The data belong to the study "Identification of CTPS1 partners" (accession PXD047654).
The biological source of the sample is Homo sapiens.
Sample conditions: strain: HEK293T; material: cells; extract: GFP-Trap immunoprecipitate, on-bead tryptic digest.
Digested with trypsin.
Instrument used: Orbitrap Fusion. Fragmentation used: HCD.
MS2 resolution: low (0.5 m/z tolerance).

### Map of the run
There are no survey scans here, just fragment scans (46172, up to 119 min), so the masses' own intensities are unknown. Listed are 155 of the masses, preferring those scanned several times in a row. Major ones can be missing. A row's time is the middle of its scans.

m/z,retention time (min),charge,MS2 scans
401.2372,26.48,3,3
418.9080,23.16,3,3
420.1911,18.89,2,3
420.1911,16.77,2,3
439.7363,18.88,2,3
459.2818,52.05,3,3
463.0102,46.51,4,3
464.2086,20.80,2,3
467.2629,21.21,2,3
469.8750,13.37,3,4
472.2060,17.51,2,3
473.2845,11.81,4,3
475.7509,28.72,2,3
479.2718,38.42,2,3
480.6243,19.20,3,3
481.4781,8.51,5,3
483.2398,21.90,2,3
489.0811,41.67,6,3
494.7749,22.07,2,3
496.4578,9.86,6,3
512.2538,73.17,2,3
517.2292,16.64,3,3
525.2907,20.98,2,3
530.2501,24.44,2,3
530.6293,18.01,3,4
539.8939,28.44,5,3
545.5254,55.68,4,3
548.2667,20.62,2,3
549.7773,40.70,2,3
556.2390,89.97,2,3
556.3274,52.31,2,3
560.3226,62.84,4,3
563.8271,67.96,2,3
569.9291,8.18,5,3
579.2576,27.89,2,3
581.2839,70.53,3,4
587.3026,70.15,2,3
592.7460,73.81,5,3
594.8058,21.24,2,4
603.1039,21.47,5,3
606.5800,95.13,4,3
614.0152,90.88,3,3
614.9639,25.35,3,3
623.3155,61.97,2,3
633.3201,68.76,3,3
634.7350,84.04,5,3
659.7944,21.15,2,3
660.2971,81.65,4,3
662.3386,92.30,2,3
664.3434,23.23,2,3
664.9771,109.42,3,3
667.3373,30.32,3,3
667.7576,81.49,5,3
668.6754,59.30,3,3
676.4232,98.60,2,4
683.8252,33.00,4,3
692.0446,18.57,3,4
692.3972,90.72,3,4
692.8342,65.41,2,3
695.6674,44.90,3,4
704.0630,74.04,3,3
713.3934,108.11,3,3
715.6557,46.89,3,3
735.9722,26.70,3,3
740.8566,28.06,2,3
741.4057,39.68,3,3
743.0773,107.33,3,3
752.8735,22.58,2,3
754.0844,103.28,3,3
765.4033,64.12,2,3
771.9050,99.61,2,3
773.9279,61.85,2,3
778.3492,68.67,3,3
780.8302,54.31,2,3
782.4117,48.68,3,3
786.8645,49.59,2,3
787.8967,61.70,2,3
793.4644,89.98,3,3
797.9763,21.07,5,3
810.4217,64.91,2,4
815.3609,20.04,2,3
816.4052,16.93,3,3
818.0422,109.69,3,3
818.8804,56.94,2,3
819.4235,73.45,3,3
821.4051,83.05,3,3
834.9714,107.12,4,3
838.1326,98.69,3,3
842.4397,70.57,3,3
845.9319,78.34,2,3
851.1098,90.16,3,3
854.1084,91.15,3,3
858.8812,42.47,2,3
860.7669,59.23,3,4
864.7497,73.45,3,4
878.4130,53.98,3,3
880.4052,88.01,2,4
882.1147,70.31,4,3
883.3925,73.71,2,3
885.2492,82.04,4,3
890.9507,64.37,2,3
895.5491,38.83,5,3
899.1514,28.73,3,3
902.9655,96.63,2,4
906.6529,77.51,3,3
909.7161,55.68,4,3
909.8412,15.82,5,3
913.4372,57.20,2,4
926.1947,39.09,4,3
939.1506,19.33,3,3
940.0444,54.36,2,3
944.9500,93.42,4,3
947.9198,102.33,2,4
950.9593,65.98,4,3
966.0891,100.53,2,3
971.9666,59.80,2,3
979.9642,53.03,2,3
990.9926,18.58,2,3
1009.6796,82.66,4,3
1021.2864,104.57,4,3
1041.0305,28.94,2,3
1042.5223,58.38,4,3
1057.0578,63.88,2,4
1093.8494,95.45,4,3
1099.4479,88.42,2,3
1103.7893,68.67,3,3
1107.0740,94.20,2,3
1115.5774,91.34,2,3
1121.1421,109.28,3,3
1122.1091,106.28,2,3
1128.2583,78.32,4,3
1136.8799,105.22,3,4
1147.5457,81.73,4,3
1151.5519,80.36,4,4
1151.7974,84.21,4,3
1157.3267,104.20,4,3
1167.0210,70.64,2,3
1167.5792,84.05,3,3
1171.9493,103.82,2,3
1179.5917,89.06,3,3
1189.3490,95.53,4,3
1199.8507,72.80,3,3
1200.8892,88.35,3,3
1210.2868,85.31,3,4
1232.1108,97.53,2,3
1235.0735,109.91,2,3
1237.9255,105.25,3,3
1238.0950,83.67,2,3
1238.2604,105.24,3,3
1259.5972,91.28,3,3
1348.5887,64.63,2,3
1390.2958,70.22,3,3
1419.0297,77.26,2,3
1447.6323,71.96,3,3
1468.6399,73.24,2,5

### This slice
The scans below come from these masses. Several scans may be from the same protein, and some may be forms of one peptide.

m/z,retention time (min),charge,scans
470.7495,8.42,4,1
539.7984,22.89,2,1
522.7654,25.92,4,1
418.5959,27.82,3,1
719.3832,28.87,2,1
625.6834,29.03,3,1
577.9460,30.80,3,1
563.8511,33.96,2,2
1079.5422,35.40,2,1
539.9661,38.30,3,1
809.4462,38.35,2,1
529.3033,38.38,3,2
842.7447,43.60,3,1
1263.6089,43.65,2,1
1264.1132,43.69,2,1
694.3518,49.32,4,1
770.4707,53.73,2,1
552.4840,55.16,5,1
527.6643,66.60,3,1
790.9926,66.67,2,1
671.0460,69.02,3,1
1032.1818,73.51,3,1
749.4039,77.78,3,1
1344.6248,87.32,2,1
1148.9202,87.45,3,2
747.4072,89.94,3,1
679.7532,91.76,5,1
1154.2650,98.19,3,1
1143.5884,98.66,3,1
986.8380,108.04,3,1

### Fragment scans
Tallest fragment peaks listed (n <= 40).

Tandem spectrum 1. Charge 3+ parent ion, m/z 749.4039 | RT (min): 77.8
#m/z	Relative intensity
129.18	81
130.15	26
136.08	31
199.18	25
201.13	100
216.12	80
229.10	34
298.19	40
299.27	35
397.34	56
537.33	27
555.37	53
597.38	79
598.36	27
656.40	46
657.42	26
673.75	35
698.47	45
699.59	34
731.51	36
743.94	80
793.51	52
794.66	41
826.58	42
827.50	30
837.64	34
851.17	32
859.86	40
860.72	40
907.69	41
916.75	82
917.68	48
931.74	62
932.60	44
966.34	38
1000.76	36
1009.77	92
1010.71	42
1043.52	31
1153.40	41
Putative IDs:
* DLSVLMDRLPSLLHTPSSHK	0.90
From: Nucleolar pre-ribosomal-associated protein 1 (URB1, O60287)
Fragment annotation:
ion	m/z
y5	555.37
y6	656.40
y7	793.51
y15^2+	859.86
y16^2+	916.75
y17^2+	966.34
y18^2+	1009.77
y18^3+	673.75
b2	229.10
b9	1043.52
b16^3+	597.38
y1-H2O	129.18
y5-H2O	537.33
b4-H2O^2+	199.18
a2	201.13
y7^2+ or b4-H2O	397.34
y6 isotope	657.42

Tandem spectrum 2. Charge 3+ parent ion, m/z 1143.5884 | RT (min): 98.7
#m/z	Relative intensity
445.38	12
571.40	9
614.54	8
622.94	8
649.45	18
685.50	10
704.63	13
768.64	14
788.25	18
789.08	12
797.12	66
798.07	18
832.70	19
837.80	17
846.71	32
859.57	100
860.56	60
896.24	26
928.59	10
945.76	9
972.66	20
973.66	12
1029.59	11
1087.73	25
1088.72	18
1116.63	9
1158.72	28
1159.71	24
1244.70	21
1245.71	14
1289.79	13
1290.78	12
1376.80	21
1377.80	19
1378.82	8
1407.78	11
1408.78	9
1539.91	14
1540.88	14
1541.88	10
Putative IDs:
* SGLGRITENTSQYQGVVVYSMADIPLGFGVAAK	0.99
From: 60S ribosome subunit biogenesis protein NIP7 homolog (NIP7, Q9Y221)
Fragment annotation:
ion	m/z
y5	445.38
y7	649.45
y9	859.57
y10	972.66
y11	1087.73
y12	1158.72
y13	1289.79
y14	1376.80
y15	1539.91
b7	685.50
b9	928.59
b10	1029.59
b11	1116.63
b12	1244.70
b12^2+	622.94
b13	1407.78
b13^2+	704.63
b14^2+	768.64
b15^2+	797.12
b16^2+	846.71
b17^2+	896.24
b18^2+	945.76
y9 isotope	860.56
y10 isotope	973.66
y11 isotope	1088.72
y12 isotope	1159.71
b12 isotope	1245.71
y13 isotope	1290.78
y14 isotope	1377.80
b13 isotope	1408.78
y15 isotope	1540.88

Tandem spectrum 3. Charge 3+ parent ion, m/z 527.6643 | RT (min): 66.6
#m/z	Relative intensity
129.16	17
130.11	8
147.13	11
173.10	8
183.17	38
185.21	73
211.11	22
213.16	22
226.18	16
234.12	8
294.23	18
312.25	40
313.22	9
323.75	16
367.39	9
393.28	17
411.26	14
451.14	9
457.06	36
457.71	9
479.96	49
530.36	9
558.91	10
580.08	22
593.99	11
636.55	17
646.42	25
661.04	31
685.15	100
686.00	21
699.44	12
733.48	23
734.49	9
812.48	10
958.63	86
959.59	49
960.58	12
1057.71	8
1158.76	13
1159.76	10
Putative IDs:
* VLPITVPKSPAFALK	0.99
From: Targeting protein for Xklp2 (TPX2, Q9ULW0)
Fragment annotation:
ion	m/z
y1	147.13
y6	646.42
y6^2+	323.75
y7	733.48
y7^2+	367.39
y9	958.63
y9^2+	479.96
y10	1057.71
y11	1158.76
y11^2+	580.08
y12^2+	636.55
y13^2+	685.15
y13^3+	457.06
b2	213.16
b6^2+	312.25
y1-H2O	129.16
a2	185.21
y7 isotope	734.49
y9 isotope	959.59
y11 isotope	1159.76

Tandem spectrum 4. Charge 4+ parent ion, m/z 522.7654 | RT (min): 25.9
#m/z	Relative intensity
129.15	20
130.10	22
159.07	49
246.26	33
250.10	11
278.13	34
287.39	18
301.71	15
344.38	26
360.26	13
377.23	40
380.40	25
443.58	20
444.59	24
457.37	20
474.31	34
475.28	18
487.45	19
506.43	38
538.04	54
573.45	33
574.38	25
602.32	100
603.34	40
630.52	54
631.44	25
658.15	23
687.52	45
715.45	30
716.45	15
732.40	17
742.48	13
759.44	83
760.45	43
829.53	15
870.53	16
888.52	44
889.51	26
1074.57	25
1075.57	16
Putative IDs:
* VTRMNINGQWEGEVNGRK	0.99
From: Crk-like protein (CRKL, P46109)
Fragment annotation:
ion	m/z
y3	360.26
y4	474.31
y5	573.45
y5^2+	287.39
y7	759.44
y7^2+	380.40
y8	888.52
y9	1074.57
y9^2+	538.04
y11^2+	630.52
y12^2+	687.52
b5	602.32
b5^2+	301.71
b6	715.45
b7	829.53
y1-H2O	129.15
y1-NH3	130.10
y4-NH3	457.37
y7-NH3	742.48
y8-H2O	870.53
imm. W	159.07
b5 isotope	603.34
b6 isotope	716.45
y7 isotope	760.45
y8 isotope	889.51
y9 isotope	1075.57

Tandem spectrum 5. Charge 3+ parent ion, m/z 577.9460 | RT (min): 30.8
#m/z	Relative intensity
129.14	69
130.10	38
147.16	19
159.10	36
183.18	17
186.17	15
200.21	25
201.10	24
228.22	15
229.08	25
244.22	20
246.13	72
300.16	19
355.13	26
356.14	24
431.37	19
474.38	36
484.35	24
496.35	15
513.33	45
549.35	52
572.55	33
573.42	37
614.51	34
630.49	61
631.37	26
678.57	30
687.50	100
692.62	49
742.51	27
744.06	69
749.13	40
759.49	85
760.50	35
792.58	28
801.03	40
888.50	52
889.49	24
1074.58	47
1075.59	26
Against scan 4, the neutral mass is about 356.22 Da lighter. Shared peaks include scan 4's y4, y5, y7, y8, y9, y11^2+ and y12^2+. Moved by the same mass: scan 4's b5 to 246.13 (b2 here).
Putative IDs:
* MNINGQWEGEVNGRK	0.99
From: Crk-like protein (CRKL, P46109)
Fragment annotation:
ion	m/z
y1	147.16
y4	474.38
y5	573.42
y7	759.49
y8	888.50
y9	1074.58
y11^2+	630.49
y12^2+	687.50
y13^2+	744.06
y13^3+	496.35
y14^2+	801.03
b2	246.13
y1-H2O	129.14
b2-H2O	228.22
b2-NH3	229.08
imm. W	159.10
y7 isotope	760.50
y8 isotope	889.49
y9 isotope	1075.59

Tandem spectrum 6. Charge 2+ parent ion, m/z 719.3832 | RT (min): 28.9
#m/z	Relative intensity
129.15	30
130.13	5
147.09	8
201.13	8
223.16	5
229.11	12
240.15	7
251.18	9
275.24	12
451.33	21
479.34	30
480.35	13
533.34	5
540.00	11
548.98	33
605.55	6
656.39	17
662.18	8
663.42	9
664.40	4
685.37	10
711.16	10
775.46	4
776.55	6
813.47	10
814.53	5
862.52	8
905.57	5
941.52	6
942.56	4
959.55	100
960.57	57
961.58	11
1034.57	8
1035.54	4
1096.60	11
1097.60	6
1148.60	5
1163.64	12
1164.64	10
Putative IDs:
* DLLHPSLEEEKK	0.99
From: Ribosomal protein eS27-like (RPS27L, Q71UM5)
Fragment annotation:
ion	m/z
y1	147.09
y2	275.24
y4	533.34
y6	775.46
y7	862.52
y8	959.55
y9	1096.60
y9^2+	548.98
y10^2+	605.55
b2	229.11
b4	479.34
b6	663.42
b7	776.55
b8	905.57
b9	1034.57
b10	1163.64
y1-H2O	129.15
y8-H2O	941.52
y9-H2O^2+	540.00
a2	201.13
a4	451.33
b6 isotope	664.40
y8 isotope	960.57
b9 isotope	1035.54
y9 isotope	1097.60
b10 isotope	1164.64

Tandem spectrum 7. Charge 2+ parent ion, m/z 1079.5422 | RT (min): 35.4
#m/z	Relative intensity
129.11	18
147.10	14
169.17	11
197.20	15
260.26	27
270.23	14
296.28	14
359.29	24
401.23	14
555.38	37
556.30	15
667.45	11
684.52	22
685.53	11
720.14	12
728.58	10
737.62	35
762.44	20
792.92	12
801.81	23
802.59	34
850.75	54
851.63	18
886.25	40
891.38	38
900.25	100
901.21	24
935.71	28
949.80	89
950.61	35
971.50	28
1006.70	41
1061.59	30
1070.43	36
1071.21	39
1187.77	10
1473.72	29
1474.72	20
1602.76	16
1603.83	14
Putative IDs:
* IRMPTKEDEEEDEPVVIK with an M+1 precursor	0.99
From: Targeting protein for Xklp2 (TPX2, Q9ULW0)
Fragment annotation:
ion	m/z
y1	147.10
y2	260.26
y3	359.29
y5	555.38
y6	684.52
b2	270.23
b3	401.23
b8	971.50
b12	1473.72
b12^2+	737.62
b13	1602.76
b13^2+	801.81
b14^2+	850.75
b15^2+	900.25
b16^2+	949.80
y1-H2O	129.11
y6-NH3	667.45
y16-H2O^2+	935.71
precursor-H2O^2+	1070.43
y5 isotope	556.30
y6 isotope	685.53
b12 isotope	1474.72
b13 isotope	1603.83

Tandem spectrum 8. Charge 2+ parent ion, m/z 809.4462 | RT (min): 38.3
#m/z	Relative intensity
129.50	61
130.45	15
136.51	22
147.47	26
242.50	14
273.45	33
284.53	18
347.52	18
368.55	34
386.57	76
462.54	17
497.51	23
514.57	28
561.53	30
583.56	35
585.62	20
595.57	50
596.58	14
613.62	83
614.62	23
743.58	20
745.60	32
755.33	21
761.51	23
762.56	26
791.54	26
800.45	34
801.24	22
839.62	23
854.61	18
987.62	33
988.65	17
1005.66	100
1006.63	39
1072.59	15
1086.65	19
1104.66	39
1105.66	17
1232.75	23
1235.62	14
Putative IDs:
* SGKLKVPEW(diox)VDTVK	0.90
From: Small ribosomal subunit protein eS19 (RPS19, P39019)
Fragment annotation:
ion	m/z
y1	147.47
y3	347.52
y4	462.54
y5	561.53
y8	1005.66
y9	1104.66
y10	1232.75
b3	273.45
b4	386.57
b5	514.57
b6	613.62
b8	839.62
y6-H2O	761.51
y6-NH3	762.56
y9-H2O	1086.65
b4-H2O	368.55
b5-NH3	497.51
b6-H2O	595.57
a6	585.62
precursor-H2O^2+	800.45
b6 isotope	614.62
y8 isotope	1006.63
y9 isotope	1105.66

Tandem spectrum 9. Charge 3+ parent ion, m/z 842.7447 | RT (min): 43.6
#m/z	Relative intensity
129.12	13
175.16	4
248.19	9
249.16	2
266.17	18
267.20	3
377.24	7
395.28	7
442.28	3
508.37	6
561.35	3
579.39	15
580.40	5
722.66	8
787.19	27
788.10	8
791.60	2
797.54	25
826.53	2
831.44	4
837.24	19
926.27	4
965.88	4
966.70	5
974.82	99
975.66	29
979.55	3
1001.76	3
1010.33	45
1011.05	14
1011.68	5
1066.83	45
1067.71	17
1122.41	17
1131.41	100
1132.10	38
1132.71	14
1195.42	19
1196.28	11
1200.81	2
Putative IDs:
* HKELAPYDENWFYTRAASTAR	0.99
From: Small ribosomal subunit protein eS19 (RPS19, P39019)
Fragment annotation:
ion	m/z
y1	175.16
y12^2+	722.66
y13^2+	787.19
y15^2+	926.27
y16^2+	974.82
y17^2+	1010.33
y18^2+	1066.83
y19^2+	1131.41
y20^2+	1195.42
y20^3+	797.54
b2	266.17
b3	395.28
b4	508.37
b5	579.39
b16^2+	1011.68
y9-NH3	979.55
b2-H2O	248.19
b3-H2O	377.24
b5-H2O	561.35
b19-H2O^2+	1132.10
y19-H2O^2+ or y19-NH3^2+	1122.41
b5 isotope	580.40

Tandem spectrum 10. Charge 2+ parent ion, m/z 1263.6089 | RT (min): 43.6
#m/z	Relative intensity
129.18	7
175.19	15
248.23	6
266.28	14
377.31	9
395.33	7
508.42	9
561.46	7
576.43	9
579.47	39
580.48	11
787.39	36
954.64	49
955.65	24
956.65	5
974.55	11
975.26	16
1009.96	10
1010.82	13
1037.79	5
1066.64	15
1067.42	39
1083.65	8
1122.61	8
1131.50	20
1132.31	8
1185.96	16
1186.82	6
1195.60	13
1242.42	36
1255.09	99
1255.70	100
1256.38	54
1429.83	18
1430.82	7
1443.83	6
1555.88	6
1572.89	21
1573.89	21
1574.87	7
The same neutral mass as scan 9, in a different charge state and at about the same time. Recurring here: that scan's b2, b3, b4, b5, y1, y16^2+, y17^2+ and y19^2+.
Putative IDs:
* HKELAPYDENWFYTRAASTAR	0.90
From: Small ribosomal subunit protein eS19 (RPS19, P39019)
Fragment annotation:
ion	m/z
y1	175.19
y6	576.43
y12	1443.83
y13	1572.89
y16^2+	974.55
y17^2+	1009.96
y19^2+	1131.50
b2	266.28
b3	395.33
b4	508.42
b5	579.47
b8	954.64
b9	1083.65
y13-NH3	1555.88
b2-H2O	248.23
b3-H2O	377.31
b5-H2O	561.46
b9-NH3	1066.64
precursor-H2O^2+	1255.09
b5 isotope	580.48
b8 isotope	955.65
y13 isotope	1573.89

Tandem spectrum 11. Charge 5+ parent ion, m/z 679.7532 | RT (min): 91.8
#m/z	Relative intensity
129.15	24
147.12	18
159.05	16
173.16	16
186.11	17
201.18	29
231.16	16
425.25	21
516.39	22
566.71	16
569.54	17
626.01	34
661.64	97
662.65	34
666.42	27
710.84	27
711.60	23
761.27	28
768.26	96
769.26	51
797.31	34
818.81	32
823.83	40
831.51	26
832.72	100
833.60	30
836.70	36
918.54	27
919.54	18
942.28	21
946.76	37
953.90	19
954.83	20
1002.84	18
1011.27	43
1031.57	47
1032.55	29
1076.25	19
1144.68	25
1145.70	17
Putative IDs:
* ISSFRPVEDITEEDLENVAITVRDKIYDK	0.99
From: Cell division cycle-associated 7-like protein (CDCA7L, Q96GN5)
Fragment annotation:
ion	m/z
y1	147.12
y3	425.25
y5	666.42
y9^2+	569.54
y10^2+	626.01
y11^2+	661.64
y13^2+	768.26
y14^2+	832.72
y16^2+	946.76
y17^2+	1011.27
b2	201.18
b9	1031.57
b9^2+	516.39
b10	1144.68
y1-H2O	129.15
a2	173.16
b9 isotope	1032.55
b10 isotope	1145.70

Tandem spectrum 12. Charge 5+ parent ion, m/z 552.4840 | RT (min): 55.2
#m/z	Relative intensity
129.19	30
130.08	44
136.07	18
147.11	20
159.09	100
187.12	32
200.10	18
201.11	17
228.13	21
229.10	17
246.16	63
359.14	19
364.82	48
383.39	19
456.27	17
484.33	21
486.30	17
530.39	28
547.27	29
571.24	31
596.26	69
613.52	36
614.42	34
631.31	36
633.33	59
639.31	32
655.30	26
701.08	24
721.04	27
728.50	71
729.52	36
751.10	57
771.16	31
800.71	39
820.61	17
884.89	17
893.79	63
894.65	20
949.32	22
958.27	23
Putative IDs:
* MNINGQWEGEVNGRKGLFPFTHVK	0.99
From: Crk-like protein (CRKL, P46109)
Fragment annotation:
ion	m/z
y1	147.11
y3	383.39
y4	484.33
y5	631.31
y6	728.50
y6^2+	364.82
y13^2+	751.10
y14^2+	800.71
y16^2+	893.79
y16^3+	596.26
y17^2+	958.27
y17^3+	639.31
b3	359.14
b5	530.39
y1-H2O	129.19
b4-NH3	456.27
b2-H2O or y2-H2O	228.13
y2 or b2	246.16
imm. W	159.09
y6 isotope	729.52

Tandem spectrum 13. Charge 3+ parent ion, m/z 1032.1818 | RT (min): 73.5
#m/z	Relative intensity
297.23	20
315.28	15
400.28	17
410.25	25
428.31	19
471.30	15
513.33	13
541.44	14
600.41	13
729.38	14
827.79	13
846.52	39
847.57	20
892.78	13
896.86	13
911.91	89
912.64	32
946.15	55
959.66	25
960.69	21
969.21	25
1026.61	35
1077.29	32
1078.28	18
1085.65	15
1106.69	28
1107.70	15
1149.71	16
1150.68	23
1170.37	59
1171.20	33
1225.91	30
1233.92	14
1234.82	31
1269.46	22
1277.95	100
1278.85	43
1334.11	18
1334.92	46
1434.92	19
Putative IDs:
* GGLSLLSQGESEESSAQGSALFLGGNEVKSR	0.90
From: Erythroid differentiation-related factor 1 (EDRF1, Q3B7T1)
Fragment annotation:
ion	m/z
y8	846.52
y9	959.66
y10	1106.69
y14	1434.92
y19^2+	969.21
y21^2+	1077.29
y23^2+	1170.37
y24^2+	1233.92
y25^2+	1277.95
y26^2+	1334.11
b4	315.28
b5	428.31
b6	541.44
b4-H2O	297.23
b5-H2O	410.25
a5	400.28
a6	513.33
y4-H2O or y9-H2O^2+	471.30
y5-H2O or a7	600.41
precursor-H2O^3+	1026.61
y8 isotope	847.57
y10 isotope	1107.70

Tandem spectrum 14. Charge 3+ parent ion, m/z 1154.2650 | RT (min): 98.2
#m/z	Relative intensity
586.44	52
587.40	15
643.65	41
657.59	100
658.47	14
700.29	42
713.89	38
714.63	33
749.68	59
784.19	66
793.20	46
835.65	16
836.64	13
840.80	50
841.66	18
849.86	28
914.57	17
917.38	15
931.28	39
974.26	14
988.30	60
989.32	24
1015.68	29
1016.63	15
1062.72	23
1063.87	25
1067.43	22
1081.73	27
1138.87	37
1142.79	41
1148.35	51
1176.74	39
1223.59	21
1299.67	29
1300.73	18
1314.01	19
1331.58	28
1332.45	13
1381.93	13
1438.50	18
Putative IDs:
* VRFFTGQLLNHIASLYNWN(deam)GITDVNPENVK	0.45
* VRFFTGQLLNHIASLYN(deam)WNGITDVNPENVK	0.30
* VRFFTGQLLNHIASLYNWNGITDVNPENVK with an M+1 precursor	0.10
* VRFFTGQLLN(deam)HIASLYNWNGITDVNPENVK	0.05
The 1 Da shift has two readings: isotope or deamidation.
From: Nucleolar pre-ribosomal-associated protein 1 (URB1, O60287)
Fragment annotation, taking the likeliest candidate:
ion	m/z
y5	586.44
y6	700.29
y8	914.57
y9	1015.68
y12	1300.73
b9	1062.72
b10	1176.74
b11^2+	657.59
b12^2+	713.89
b13^2+	749.68
b14^2+	793.20
b16^2+	931.28
b17^2+	988.30
b19^2+	1138.87
b21^2+	1223.59
b23^2+	1331.58
b25^2+	1438.50
b15-H2O^2+	840.80
b15^2+ or b22^3+	849.86
precursor-H2O^3+	1148.35
y5 isotope	587.40
y9 isotope	1016.63

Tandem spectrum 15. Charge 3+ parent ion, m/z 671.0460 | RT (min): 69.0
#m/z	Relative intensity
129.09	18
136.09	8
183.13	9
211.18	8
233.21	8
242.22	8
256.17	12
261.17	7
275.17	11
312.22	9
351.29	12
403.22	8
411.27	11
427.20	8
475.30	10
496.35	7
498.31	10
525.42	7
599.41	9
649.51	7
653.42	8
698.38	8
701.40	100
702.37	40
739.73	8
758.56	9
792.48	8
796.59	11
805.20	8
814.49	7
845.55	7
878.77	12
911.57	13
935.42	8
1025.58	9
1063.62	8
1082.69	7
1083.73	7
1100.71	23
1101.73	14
Putative IDs:
* AALFLQTLKNPLPEAEAGK	0.99
From: Splicing factor, suppressor of white-apricot homolog (SFSWAP, Q12872)
Fragment annotation:
ion	m/z
y3	275.17
y5	475.30
y7	701.40
y7^2+	351.29
y8	814.49
y9	911.57
y10	1025.58
y15^2+	805.20
y16^2+	878.77
y17^2+	935.42
b3	256.17
b4	403.22
b10	1100.71
b11^2+	599.41
b5-H2O	498.31
b10-H2O	1082.69
y7 isotope	702.37
b10 isotope	1101.73

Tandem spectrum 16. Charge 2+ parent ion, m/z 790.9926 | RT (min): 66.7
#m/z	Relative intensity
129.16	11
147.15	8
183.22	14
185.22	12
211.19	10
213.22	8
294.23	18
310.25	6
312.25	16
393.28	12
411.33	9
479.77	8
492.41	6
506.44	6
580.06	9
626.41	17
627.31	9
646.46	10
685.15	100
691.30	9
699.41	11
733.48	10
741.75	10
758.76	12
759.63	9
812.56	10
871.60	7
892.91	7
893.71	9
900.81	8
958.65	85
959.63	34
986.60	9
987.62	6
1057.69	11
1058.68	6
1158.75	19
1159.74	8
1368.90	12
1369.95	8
Same neutral mass as scan 3, in a different charge state and at about the same time. The peaks in common include scan 3's y6, y7, y9, y9^2+, y10, y11, y11^2+ and y13^2+.
Putative IDs:
* VLPITVPKSPAFALK	0.99
From: Targeting protein for Xklp2 (TPX2, Q9ULW0)
Fragment annotation:
ion	m/z
y1	147.15
y6	646.46
y7	733.48
y9	958.65
y9^2+	479.77
y10	1057.69
y11	1158.75
y11^2+	580.06
y13	1368.90
y13^2+	685.15
y14^2+	741.75
b2	213.22
b3	310.25
y1-H2O	129.16
b5-H2O	506.44
a2	185.22
y9 isotope	959.63
y10 isotope	1058.68
y11 isotope	1159.74
y13 isotope	1369.95

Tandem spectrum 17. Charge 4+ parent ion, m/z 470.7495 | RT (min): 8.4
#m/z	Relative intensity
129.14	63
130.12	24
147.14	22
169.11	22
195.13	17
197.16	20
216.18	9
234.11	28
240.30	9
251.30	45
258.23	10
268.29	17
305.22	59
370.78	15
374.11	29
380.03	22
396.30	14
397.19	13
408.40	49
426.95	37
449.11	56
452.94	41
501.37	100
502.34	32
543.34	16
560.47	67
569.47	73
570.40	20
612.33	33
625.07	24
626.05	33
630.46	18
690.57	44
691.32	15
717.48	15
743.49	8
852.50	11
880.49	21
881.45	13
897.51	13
Putative IDs:
* LEQNLSGEEHLQELLK	0.99
From: Golgin subfamily A member 1 (GOLGA1, Q92805)
Fragment annotation:
ion	m/z
y1	147.14
y5	630.46
y6	743.49
y7	880.49
b10^2+	569.47
b11^2+	626.05
y1-H2O	129.14
b10-H2O^2+	560.47
y7 isotope	881.45

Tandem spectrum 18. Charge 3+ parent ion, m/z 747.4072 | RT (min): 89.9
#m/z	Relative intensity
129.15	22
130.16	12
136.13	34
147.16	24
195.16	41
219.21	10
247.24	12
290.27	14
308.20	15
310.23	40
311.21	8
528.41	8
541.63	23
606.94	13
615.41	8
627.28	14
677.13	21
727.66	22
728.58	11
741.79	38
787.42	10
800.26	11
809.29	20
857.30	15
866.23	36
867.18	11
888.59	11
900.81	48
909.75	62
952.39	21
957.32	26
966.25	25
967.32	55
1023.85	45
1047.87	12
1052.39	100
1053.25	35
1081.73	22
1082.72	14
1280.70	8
Putative IDs:
* HGLGYSLLERLLTYNSLYK	0.99
From: Helicase MOV-10 (MOV10, Q9HCE1)
Fragment annotation:
ion	m/z
y1	147.16
y2	310.23
y6	787.42
y7	888.59
y16^2+	967.32
y17^2+	1023.85
y18^2+	1052.39
b2	195.16
b3	308.20
b5	528.41
b6	615.41
b12^2+	677.13
b13^2+	727.66
b14^2+	809.29
b15^2+	866.23
b16^2+	909.75
b16^3+	606.94
b17^2+	966.25
b18^2+	1047.87
y1-H2O	129.15
b3-H2O	290.27
b14-H2O^2+	800.26
b16-H2O^2+	900.81
b17-H2O^2+	957.32
y14^2+ or b15-H2O^2+	857.30
precursor-H2O^3+	741.79
imm. Y	136.13

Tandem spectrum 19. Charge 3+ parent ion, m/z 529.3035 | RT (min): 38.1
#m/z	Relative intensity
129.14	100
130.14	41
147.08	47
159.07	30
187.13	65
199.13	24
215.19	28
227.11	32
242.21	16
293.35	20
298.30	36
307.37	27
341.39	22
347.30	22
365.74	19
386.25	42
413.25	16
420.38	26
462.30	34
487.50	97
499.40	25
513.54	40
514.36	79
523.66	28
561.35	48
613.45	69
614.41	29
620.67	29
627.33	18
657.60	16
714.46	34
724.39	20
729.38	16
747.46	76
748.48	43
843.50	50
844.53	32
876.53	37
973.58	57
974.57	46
Compared with scan 8, this peptide measures about 31.99 Da lighter. The peaks in common include scan 8's b4, b5, b6, y1, y3, y4 and y5. Moved by the same mass: scan 8's y8 to 973.58.
Putative IDs:
* SGKLKVPEWVDTVK	0.99
From: Small ribosomal subunit protein eS19 (RPS19, P39019)
Fragment annotation:
ion	m/z
y1	147.08
y3	347.30
y4	462.30
y5	561.35
y6	747.46
y7	876.53
y8	973.58
y8^2+	487.50
y11^2+	657.60
b4	386.25
b5	514.36
b6	613.45
b6^2+	307.37
b8^2+	420.38
b9^2+	513.54
b11^2+	620.67
y1-H2O	129.14
y6-H2O	729.38
precursor-H2O^3+	523.66
imm. W	159.07
b6 isotope	614.41
y6 isotope	748.48

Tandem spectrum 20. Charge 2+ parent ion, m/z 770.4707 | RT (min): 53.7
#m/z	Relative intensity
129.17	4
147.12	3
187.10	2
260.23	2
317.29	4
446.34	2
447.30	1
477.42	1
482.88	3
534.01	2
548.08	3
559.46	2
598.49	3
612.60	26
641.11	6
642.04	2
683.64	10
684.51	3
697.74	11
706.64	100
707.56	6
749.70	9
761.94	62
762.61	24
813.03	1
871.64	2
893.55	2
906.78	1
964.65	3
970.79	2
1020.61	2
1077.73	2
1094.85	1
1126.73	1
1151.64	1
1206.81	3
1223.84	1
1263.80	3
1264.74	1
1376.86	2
Putative IDs:
* SVARRVLQALEGLK	0.99
From: Small ribosomal subunit protein eS19 (RPS19, P39019)
Fragment annotation:
ion	m/z
y1	147.12
y2	260.23
y3	317.29
y4	446.34
b2	187.10
b10^2+	548.08
b11^2+	612.60
b12^2+	641.11
b13^2+	697.74
y1-H2O	129.17
b8-NH3	893.55
b9-NH3	964.65
b10-NH3	1077.73
b11-NH3	1206.81
b12-NH3	1263.80
b13-NH3	1376.86
precursor-H2O^2+	761.94

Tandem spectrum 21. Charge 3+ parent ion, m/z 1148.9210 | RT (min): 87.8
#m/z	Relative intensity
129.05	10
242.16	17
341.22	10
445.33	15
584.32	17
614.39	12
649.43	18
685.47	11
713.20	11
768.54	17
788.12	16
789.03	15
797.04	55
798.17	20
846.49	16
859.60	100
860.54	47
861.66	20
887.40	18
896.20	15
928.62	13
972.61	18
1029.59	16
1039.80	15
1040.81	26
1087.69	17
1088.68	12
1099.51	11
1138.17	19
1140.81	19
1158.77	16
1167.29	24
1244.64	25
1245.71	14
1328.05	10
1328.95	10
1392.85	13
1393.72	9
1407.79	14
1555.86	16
Against scan 2, the neutral mass is about 16.00 Da heavier. The peaks in common include that scan's b16^2+, b17^2+, y5, y7, y9, y10, y11 and y12. Moved by the same mass: that scan's y14 to 1392.85, y15 to 1555.86.
Putative IDs:
* SGLGRITENTSQYQGVVVYSM(ox)ADIPLGFGVAAK	0.99
From: 60S ribosome subunit biogenesis protein NIP7 homolog (NIP7, Q9Y221)
Fragment annotation:
ion	m/z
y5	445.33
y7	649.43
y9	859.60
y10	972.61
y11	1087.69
y12	1158.77
y14	1392.85
y15	1555.86
b6	584.32
b7	685.47
b9	928.62
b10	1029.59
b12	1244.64
b13	1407.79
b14^2+	768.54
b15^2+	797.04
b16^2+	846.49
b17^2+	896.20
b11-NH3	1099.51
y9 isotope	860.54
y11 isotope	1088.68
b12 isotope	1245.71
y14 isotope	1393.72

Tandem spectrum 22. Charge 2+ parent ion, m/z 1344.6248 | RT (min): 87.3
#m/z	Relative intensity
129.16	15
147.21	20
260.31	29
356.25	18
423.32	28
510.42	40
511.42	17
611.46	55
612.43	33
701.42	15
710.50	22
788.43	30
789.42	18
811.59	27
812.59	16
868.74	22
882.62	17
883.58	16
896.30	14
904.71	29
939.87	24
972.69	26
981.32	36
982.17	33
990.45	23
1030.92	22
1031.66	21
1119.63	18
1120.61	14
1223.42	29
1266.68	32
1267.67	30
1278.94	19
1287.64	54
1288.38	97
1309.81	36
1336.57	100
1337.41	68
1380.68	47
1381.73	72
Putative IDs:
* DEREGNSPSFFNPEEAATVTSYLK	0.99
From: Helicase MOV-10 (MOV10, Q9HCE1)
Fragment annotation:
ion	m/z
y1	147.21
y2	260.31
y3	423.32
y4	510.42
y5	611.46
y6	710.50
y7	811.59
y8	882.62
b6	701.42
b7	788.43
b9	972.69
b10	1119.63
b11	1266.68
b12	1380.68
b15^2+	868.74
y1-H2O	129.16
precursor-NH3^2+	1336.57
y4 isotope	511.42
b7 isotope	789.42
y7 isotope	812.59
b10 isotope	1120.61
b11 isotope	1267.67

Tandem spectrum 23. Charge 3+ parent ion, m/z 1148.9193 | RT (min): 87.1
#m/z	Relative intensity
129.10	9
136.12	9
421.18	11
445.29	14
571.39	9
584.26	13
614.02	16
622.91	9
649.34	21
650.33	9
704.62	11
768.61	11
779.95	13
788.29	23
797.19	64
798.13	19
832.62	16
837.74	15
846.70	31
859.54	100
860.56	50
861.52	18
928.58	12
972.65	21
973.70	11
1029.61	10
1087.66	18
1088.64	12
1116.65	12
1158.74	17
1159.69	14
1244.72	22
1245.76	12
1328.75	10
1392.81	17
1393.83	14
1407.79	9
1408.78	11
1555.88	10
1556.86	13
The same precursor as scan 21. Recurring here: scan 21's y5, y7, y9, y10, y11, y12, y14 and y15.
Putative IDs:
* SGLGRITENTSQYQGVVVYSM(ox)ADIPLGFGVAAK	0.99
From: 60S ribosome subunit biogenesis protein NIP7 homolog (NIP7, Q9Y221)
Fragment annotation:
ion	m/z
y5	445.29
y7	649.34
y9	859.54
y10	972.65
y11	1087.66
y12	1158.74
y14	1392.81
y15	1555.88
b6	584.26
b9	928.58
b10	1029.61
b11	1116.65
b12	1244.72
b12^2+	622.91
b13	1407.79
b13^2+	704.62
b14^2+	768.61
b15^2+	797.19
b16^2+	846.70
y1-H2O	129.10
y29-H2O^2+	1556.86
b16-H2O^2+	837.74
imm. Y	136.12
y7 isotope	650.33
y9 isotope	860.56
y10 isotope	973.70
y12 isotope	1159.69
b12 isotope	1245.76
y14 isotope	1393.83

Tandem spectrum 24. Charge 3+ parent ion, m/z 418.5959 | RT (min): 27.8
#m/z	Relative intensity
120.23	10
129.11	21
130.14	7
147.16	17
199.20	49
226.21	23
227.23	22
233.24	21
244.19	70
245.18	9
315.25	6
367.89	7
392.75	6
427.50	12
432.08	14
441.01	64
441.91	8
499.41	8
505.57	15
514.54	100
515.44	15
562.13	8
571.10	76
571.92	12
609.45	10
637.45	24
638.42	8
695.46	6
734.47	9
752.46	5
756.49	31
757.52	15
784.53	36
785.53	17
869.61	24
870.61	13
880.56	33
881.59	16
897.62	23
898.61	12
Putative IDs:
* KPKYIHNLLK	0.95
From: Nuclear speckle splicing regulatory protein 1 (NSRP1, Q9H0G5)
Fragment annotation:
ion	m/z
y1	147.16
y4^2+	244.19
y8^2+	514.54
b2	226.21
b7^2+	441.01
y1-H2O	129.11
b4-H2O	499.41

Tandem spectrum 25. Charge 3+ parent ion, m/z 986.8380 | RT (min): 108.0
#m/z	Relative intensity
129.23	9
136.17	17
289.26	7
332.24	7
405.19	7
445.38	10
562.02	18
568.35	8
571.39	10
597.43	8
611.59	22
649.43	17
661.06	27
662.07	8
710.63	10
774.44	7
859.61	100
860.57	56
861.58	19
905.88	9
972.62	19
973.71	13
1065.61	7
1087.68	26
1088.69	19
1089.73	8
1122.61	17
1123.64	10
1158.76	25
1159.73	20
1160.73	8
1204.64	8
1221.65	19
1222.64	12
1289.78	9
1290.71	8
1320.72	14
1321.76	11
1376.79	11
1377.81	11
Against scan 2, the neutral mass is about 470.25 Da lighter. Recurring here: that scan's y5, y7, y9, y10, y11, y12, y13 and y14. Shifted by that mass, divided by the ion's charge: scan 2's b12 to 774.44 (b7 here), b15^2+ to 562.02 (b10^2+ here), b16^2+ to 611.59 (b11^2+ here), b17^2+ to 661.06 (b12^2+ here), b18^2+ to 710.63 (b13^2+ here).
Putative IDs:
* ITENTSQYQGVVVYSMADIPLGFGVAAK	0.99
From: 60S ribosome subunit biogenesis protein NIP7 homolog (NIP7, Q9Y221)
Fragment annotation:
ion	m/z
y3	289.26
y5	445.38
y7	649.43
y9	859.61
y10	972.62
y11	1087.68
y12	1158.76
y13	1289.78
y14	1376.79
b7	774.44
b9	1065.61
b10	1122.61
b10^2+	562.02
b11	1221.65
b11^2+	611.59
b12	1320.72
b12^2+	661.06
b13^2+	710.63
y1-H2O	129.23
b11-NH3	1204.64
imm. Y	136.17
y9 isotope	860.57
y10 isotope	973.71
y11 isotope	1088.69
b10 isotope	1123.64
y12 isotope	1159.73
b11 isotope	1222.64
y13 isotope	1290.71
b12 isotope	1321.76
y14 isotope	1377.81

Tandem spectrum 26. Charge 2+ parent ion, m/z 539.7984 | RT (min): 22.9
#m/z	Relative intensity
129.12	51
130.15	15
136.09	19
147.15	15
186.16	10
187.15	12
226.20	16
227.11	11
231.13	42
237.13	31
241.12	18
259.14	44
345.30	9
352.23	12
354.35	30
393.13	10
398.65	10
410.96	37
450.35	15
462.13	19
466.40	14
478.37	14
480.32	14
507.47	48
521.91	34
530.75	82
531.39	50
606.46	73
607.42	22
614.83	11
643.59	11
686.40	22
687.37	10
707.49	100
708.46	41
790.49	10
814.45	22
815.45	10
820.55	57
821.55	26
Putative IDs:
* EELTGVRFK	0.99
From: Nucleolar pre-ribosomal-associated protein 1 (URB1, O60287)
Fragment annotation:
ion	m/z
y1	147.15
y3	450.35
y5	606.46
y6	707.49
y6^2+	354.35
y7	820.55
y7^2+	410.96
b2	259.14
y1-H2O	129.12
b2-H2O	241.12
a2	231.13
precursor-H2O^2+	530.75
y5 isotope	607.42
y6 isotope	708.46
y7 isotope	821.55

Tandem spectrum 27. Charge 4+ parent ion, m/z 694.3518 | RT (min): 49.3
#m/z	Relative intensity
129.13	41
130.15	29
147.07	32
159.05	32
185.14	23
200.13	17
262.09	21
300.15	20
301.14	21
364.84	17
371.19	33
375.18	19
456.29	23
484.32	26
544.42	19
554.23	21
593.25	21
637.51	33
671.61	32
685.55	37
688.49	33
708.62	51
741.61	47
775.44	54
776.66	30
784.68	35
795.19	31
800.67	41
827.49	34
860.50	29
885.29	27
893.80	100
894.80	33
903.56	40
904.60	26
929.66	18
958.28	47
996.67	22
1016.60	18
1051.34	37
Against scan 12, this peptide measures about 15.99 Da heavier. Recurring here: scan 12's y1, y4, y6^2+, y14^2+ and y17^2+. Moved by the same mass: that scan's b3 to 375.18.
Putative IDs:
* M(ox)NINGQWEGEVNGRKGLFPFTHVK	0.90
From: Crk-like protein (CRKL, P46109)
Fragment annotation:
ion	m/z
y1	147.07
y4	484.32
y6^2+	364.84
y14^2+	800.67
y17^2+	958.28
y18^2+	1051.34
b2	262.09
b3	375.18
b7	860.50
y1-H2O	129.13
y16^2+ or b16^2+	893.80
imm. W	159.05

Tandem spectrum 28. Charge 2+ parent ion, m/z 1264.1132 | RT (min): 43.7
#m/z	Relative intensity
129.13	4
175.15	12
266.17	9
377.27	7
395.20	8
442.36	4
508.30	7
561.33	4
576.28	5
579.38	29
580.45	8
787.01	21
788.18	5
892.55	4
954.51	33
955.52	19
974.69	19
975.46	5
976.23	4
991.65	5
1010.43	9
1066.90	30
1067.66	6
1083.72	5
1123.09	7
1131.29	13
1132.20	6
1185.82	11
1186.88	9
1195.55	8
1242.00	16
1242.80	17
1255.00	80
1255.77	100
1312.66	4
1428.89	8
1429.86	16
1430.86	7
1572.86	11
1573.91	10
Putative IDs:
* HKELAPYDENWFYTRAASTAR with an M+1 precursor	0.90
From: Small ribosomal subunit protein eS19 (RPS19, P39019)
Fragment annotation:
ion	m/z
y1	175.15
y6	576.28
y13	1572.86
y13^2+	787.01
y16^2+	974.69
y17^2+	1010.43
y18^2+	1066.90
y19^2+	1131.29
y20^2+	1195.55
b2	266.17
b3	395.20
b4	508.30
b5	579.38
b8	954.51
b9	1083.72
y11-NH3	1312.66
b3-H2O	377.27
b5-H2O	561.33
precursor-H2O^2+	1255.00
b5 isotope	580.45
b8 isotope	955.52
y13 isotope	1573.91

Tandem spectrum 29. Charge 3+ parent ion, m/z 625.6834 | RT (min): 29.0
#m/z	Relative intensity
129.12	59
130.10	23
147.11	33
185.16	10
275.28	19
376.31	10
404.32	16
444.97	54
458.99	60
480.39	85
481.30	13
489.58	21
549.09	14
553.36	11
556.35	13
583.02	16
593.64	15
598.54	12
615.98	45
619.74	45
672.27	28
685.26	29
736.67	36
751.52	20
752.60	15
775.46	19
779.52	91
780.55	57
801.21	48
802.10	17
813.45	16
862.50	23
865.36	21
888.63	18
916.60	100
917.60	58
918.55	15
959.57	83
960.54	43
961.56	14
Against scan 6, the neutral mass is about 437.28 Da heavier. Recurring here: scan 6's y1, y2, y6, y7, y8 and y9^2+. Shifted by that mass: that scan's b4 to 916.60 (b8 here).
Putative IDs:
* PLARDLLHPSLEEEKK	0.99
From: Ribosomal protein eS27-like (RPS27L, Q71UM5)
Fragment annotation:
ion	m/z
y1	147.11
y2	275.28
y3	404.32
y6	775.46
y7	862.50
y8	959.57
y8^2+	480.39
y9^2+	549.09
y15^3+	593.64
b5	553.36
b7	779.52
b8	916.60
b8^2+	458.99
b12^2+	672.27
b13^2+	736.67
b14^2+	801.21
b15^2+	865.36
y1-H2O	129.12
b11-H2O^2+	598.54
a7	751.52
precursor-H2O^3+	619.74
b7 isotope	780.55
b8 isotope	917.60
y8 isotope	960.54

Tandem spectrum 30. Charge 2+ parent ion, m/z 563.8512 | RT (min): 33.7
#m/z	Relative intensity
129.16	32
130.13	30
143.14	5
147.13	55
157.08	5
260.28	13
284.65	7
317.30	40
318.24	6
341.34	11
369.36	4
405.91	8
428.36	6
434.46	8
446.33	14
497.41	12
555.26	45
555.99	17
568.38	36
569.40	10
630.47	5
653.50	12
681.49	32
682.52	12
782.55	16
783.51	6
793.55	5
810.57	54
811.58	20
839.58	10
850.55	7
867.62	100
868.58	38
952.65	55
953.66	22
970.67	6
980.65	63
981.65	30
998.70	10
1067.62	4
Compared with scan 20, the neutral mass is about 413.24 Da lighter. The peaks in common include scan 20's y1, y2, y3 and y4. Shifted by that mass, divided by the ion's charge: scan 20's b11^2+ to 405.91 (b7^2+ here), b12^2+ to 434.46 (b8^2+ here).
Putative IDs:
* RVLQALEGLK	0.99
From: Small ribosomal subunit protein eS19 (RPS19, P39019)
Fragment annotation:
ion	m/z
y1	147.13
y2	260.28
y3	317.30
y4	446.33
y6	630.47
y9	970.67
b3	369.36
b4	497.41
b5	568.38
b5^2+	284.65
b6	681.49
b7	810.57
b7^2+	405.91
b8	867.62
b8^2+	434.46
b9	980.65
y4-H2O	428.36
b7-NH3	793.55
b8-NH3	850.55
a1	129.16
a3	341.34
a6	653.50
a7	782.55
a8	839.58
precursor-H2O^2+	555.26
b5 isotope	569.40
b6 isotope	682.52
b7 isotope	811.58
b8 isotope	868.58
b9 isotope	981.65

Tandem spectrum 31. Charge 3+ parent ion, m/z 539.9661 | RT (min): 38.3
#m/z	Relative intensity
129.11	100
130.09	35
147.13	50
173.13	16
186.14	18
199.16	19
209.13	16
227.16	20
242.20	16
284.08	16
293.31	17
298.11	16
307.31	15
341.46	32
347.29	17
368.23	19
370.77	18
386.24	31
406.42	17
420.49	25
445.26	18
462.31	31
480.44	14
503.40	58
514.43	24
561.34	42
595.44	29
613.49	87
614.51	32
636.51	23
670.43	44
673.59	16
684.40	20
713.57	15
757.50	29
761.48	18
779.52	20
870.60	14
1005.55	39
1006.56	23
The same neutral mass as scan 8, at another charge and at about the same time. Recurring here: scan 8's b4, b5, b6, y1, y3, y4, y5 and y8.
Putative IDs:
* SGKLKVPEW(diox)VDTVK	0.90
From: Small ribosomal subunit protein eS19 (RPS19, P39019)
Fragment annotation:
ion	m/z
y1	147.13
y3	347.29
y4	462.31
y5	561.34
y6	779.52
y8	1005.55
y8^2+	503.40
y11^2+	673.59
b4	386.24
b5	514.43
b6	613.49
b6^2+	307.31
b8^2+	420.49
b11^2+	636.51
y1-H2O	129.11
y4-NH3	445.26
y6-H2O	761.48
b4-H2O	368.23
b6-H2O	595.44
b6 isotope	614.51
y8 isotope	1006.56

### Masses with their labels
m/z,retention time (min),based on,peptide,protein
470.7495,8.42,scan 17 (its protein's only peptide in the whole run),LEQNLSGEEHLQELLK,GOLGA1 (rests on one peptide)
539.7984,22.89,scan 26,EELTGVRFK,URB1
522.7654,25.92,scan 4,VTRMNINGQWEGEVNGRK,CRKL
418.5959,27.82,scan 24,KPKYIHNLLK,NSRP1
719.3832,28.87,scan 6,DLLHPSLEEEKK,RPS27L
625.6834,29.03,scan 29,PLARDLLHPSLEEEKK,RPS27L
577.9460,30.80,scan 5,MNINGQWEGEVNGRK,CRKL
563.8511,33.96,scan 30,RVLQALEGLK,RPS19
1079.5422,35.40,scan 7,IRMPTKEDEEEDEPVVIK with an M+1 precursor,TPX2
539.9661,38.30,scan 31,SGKLKVPEW(diox)VDTVK,RPS19
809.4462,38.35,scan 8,SGKLKVPEW(diox)VDTVK,RPS19
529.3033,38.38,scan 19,SGKLKVPEWVDTVK,RPS19
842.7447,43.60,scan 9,HKELAPYDENWFYTRAASTAR,RPS19
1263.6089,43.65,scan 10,HKELAPYDENWFYTRAASTAR,RPS19
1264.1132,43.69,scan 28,HKELAPYDENWFYTRAASTAR with an M+1 precursor,RPS19
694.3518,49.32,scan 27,M(ox)NINGQWEGEVNGRKGLFPFTHVK,CRKL
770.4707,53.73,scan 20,SVARRVLQALEGLK,RPS19
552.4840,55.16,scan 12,MNINGQWEGEVNGRKGLFPFTHVK,CRKL
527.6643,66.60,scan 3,VLPITVPKSPAFALK,TPX2
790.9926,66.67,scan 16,VLPITVPKSPAFALK,TPX2
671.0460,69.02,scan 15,AALFLQTLKNPLPEAEAGK,SFSWAP
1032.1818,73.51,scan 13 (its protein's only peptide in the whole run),GGLSLLSQGESEESSAQGSALFLGGNEVKSR,EDRF1 (rests on one peptide)
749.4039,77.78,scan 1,DLSVLMDRLPSLLHTPSSHK,URB1
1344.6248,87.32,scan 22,DEREGNSPSFFNPEEAATVTSYLK,MOV10
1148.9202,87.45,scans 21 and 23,SGLGRITENTSQYQGVVVYSM(ox)ADIPLGFGVAAK,NIP7
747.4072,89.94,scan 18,HGLGYSLLERLLTYNSLYK,MOV10
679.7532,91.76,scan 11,ISSFRPVEDITEEDLENVAITVRDKIYDK,CDCA7L
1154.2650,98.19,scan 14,VRFFTGQLLNHIASLYNWN(deam)GITDVNPENVK (uncertain),URB1
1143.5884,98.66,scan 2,SGLGRITENTSQYQGVVVYSMADIPLGFGVAAK,NIP7
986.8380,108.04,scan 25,ITENTSQYQGVVVYSMADIPLGFGVAAK,NIP7

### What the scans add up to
- Scans 1, 14 and 26: 3 peptides of Nucleolar pre-ribosomal-associated protein 1 (URB1, O60287). These scans cover residues 28-36, 263-292 and 1337-1356 of its 2271 residues.
- Scans 2, 21, 23 and 25: 2 peptides of 60S ribosome subunit biogenesis protein NIP7 homolog (NIP7, Q9Y221). These scans cover residues 116-148 of its 180 residues.
- Scans 3, 7 and 16: 2 peptides of Targeting protein for Xklp2 (TPX2, Q9ULW0). These scans cover residues 478-492 and 495-512 of its 747 residues.
- Scans 4, 5, 12 and 27: 3 peptides of Crk-like protein (CRKL, P46109). These scans cover residues 266-292 of its 303 residues.
- Scans 6 and 29: 2 peptides of Ribosomal protein eS27-like (RPS27L, Q71UM5). These scans cover residues 2-17 of its 84 residues.
- Scans 8, 9, 10, 19, 20, 28, 30 and 31: 4 peptides of Small ribosomal subunit protein eS19 (RPS19, P39019). These scans cover residues 25-38, 42-62 and 98-111 of its 145 residues.
- Scans 18 and 22: 2 peptides of Helicase MOV-10 (MOV10, Q9HCE1). These scans cover residues 696-714 and 785-808 of its 1003 residues.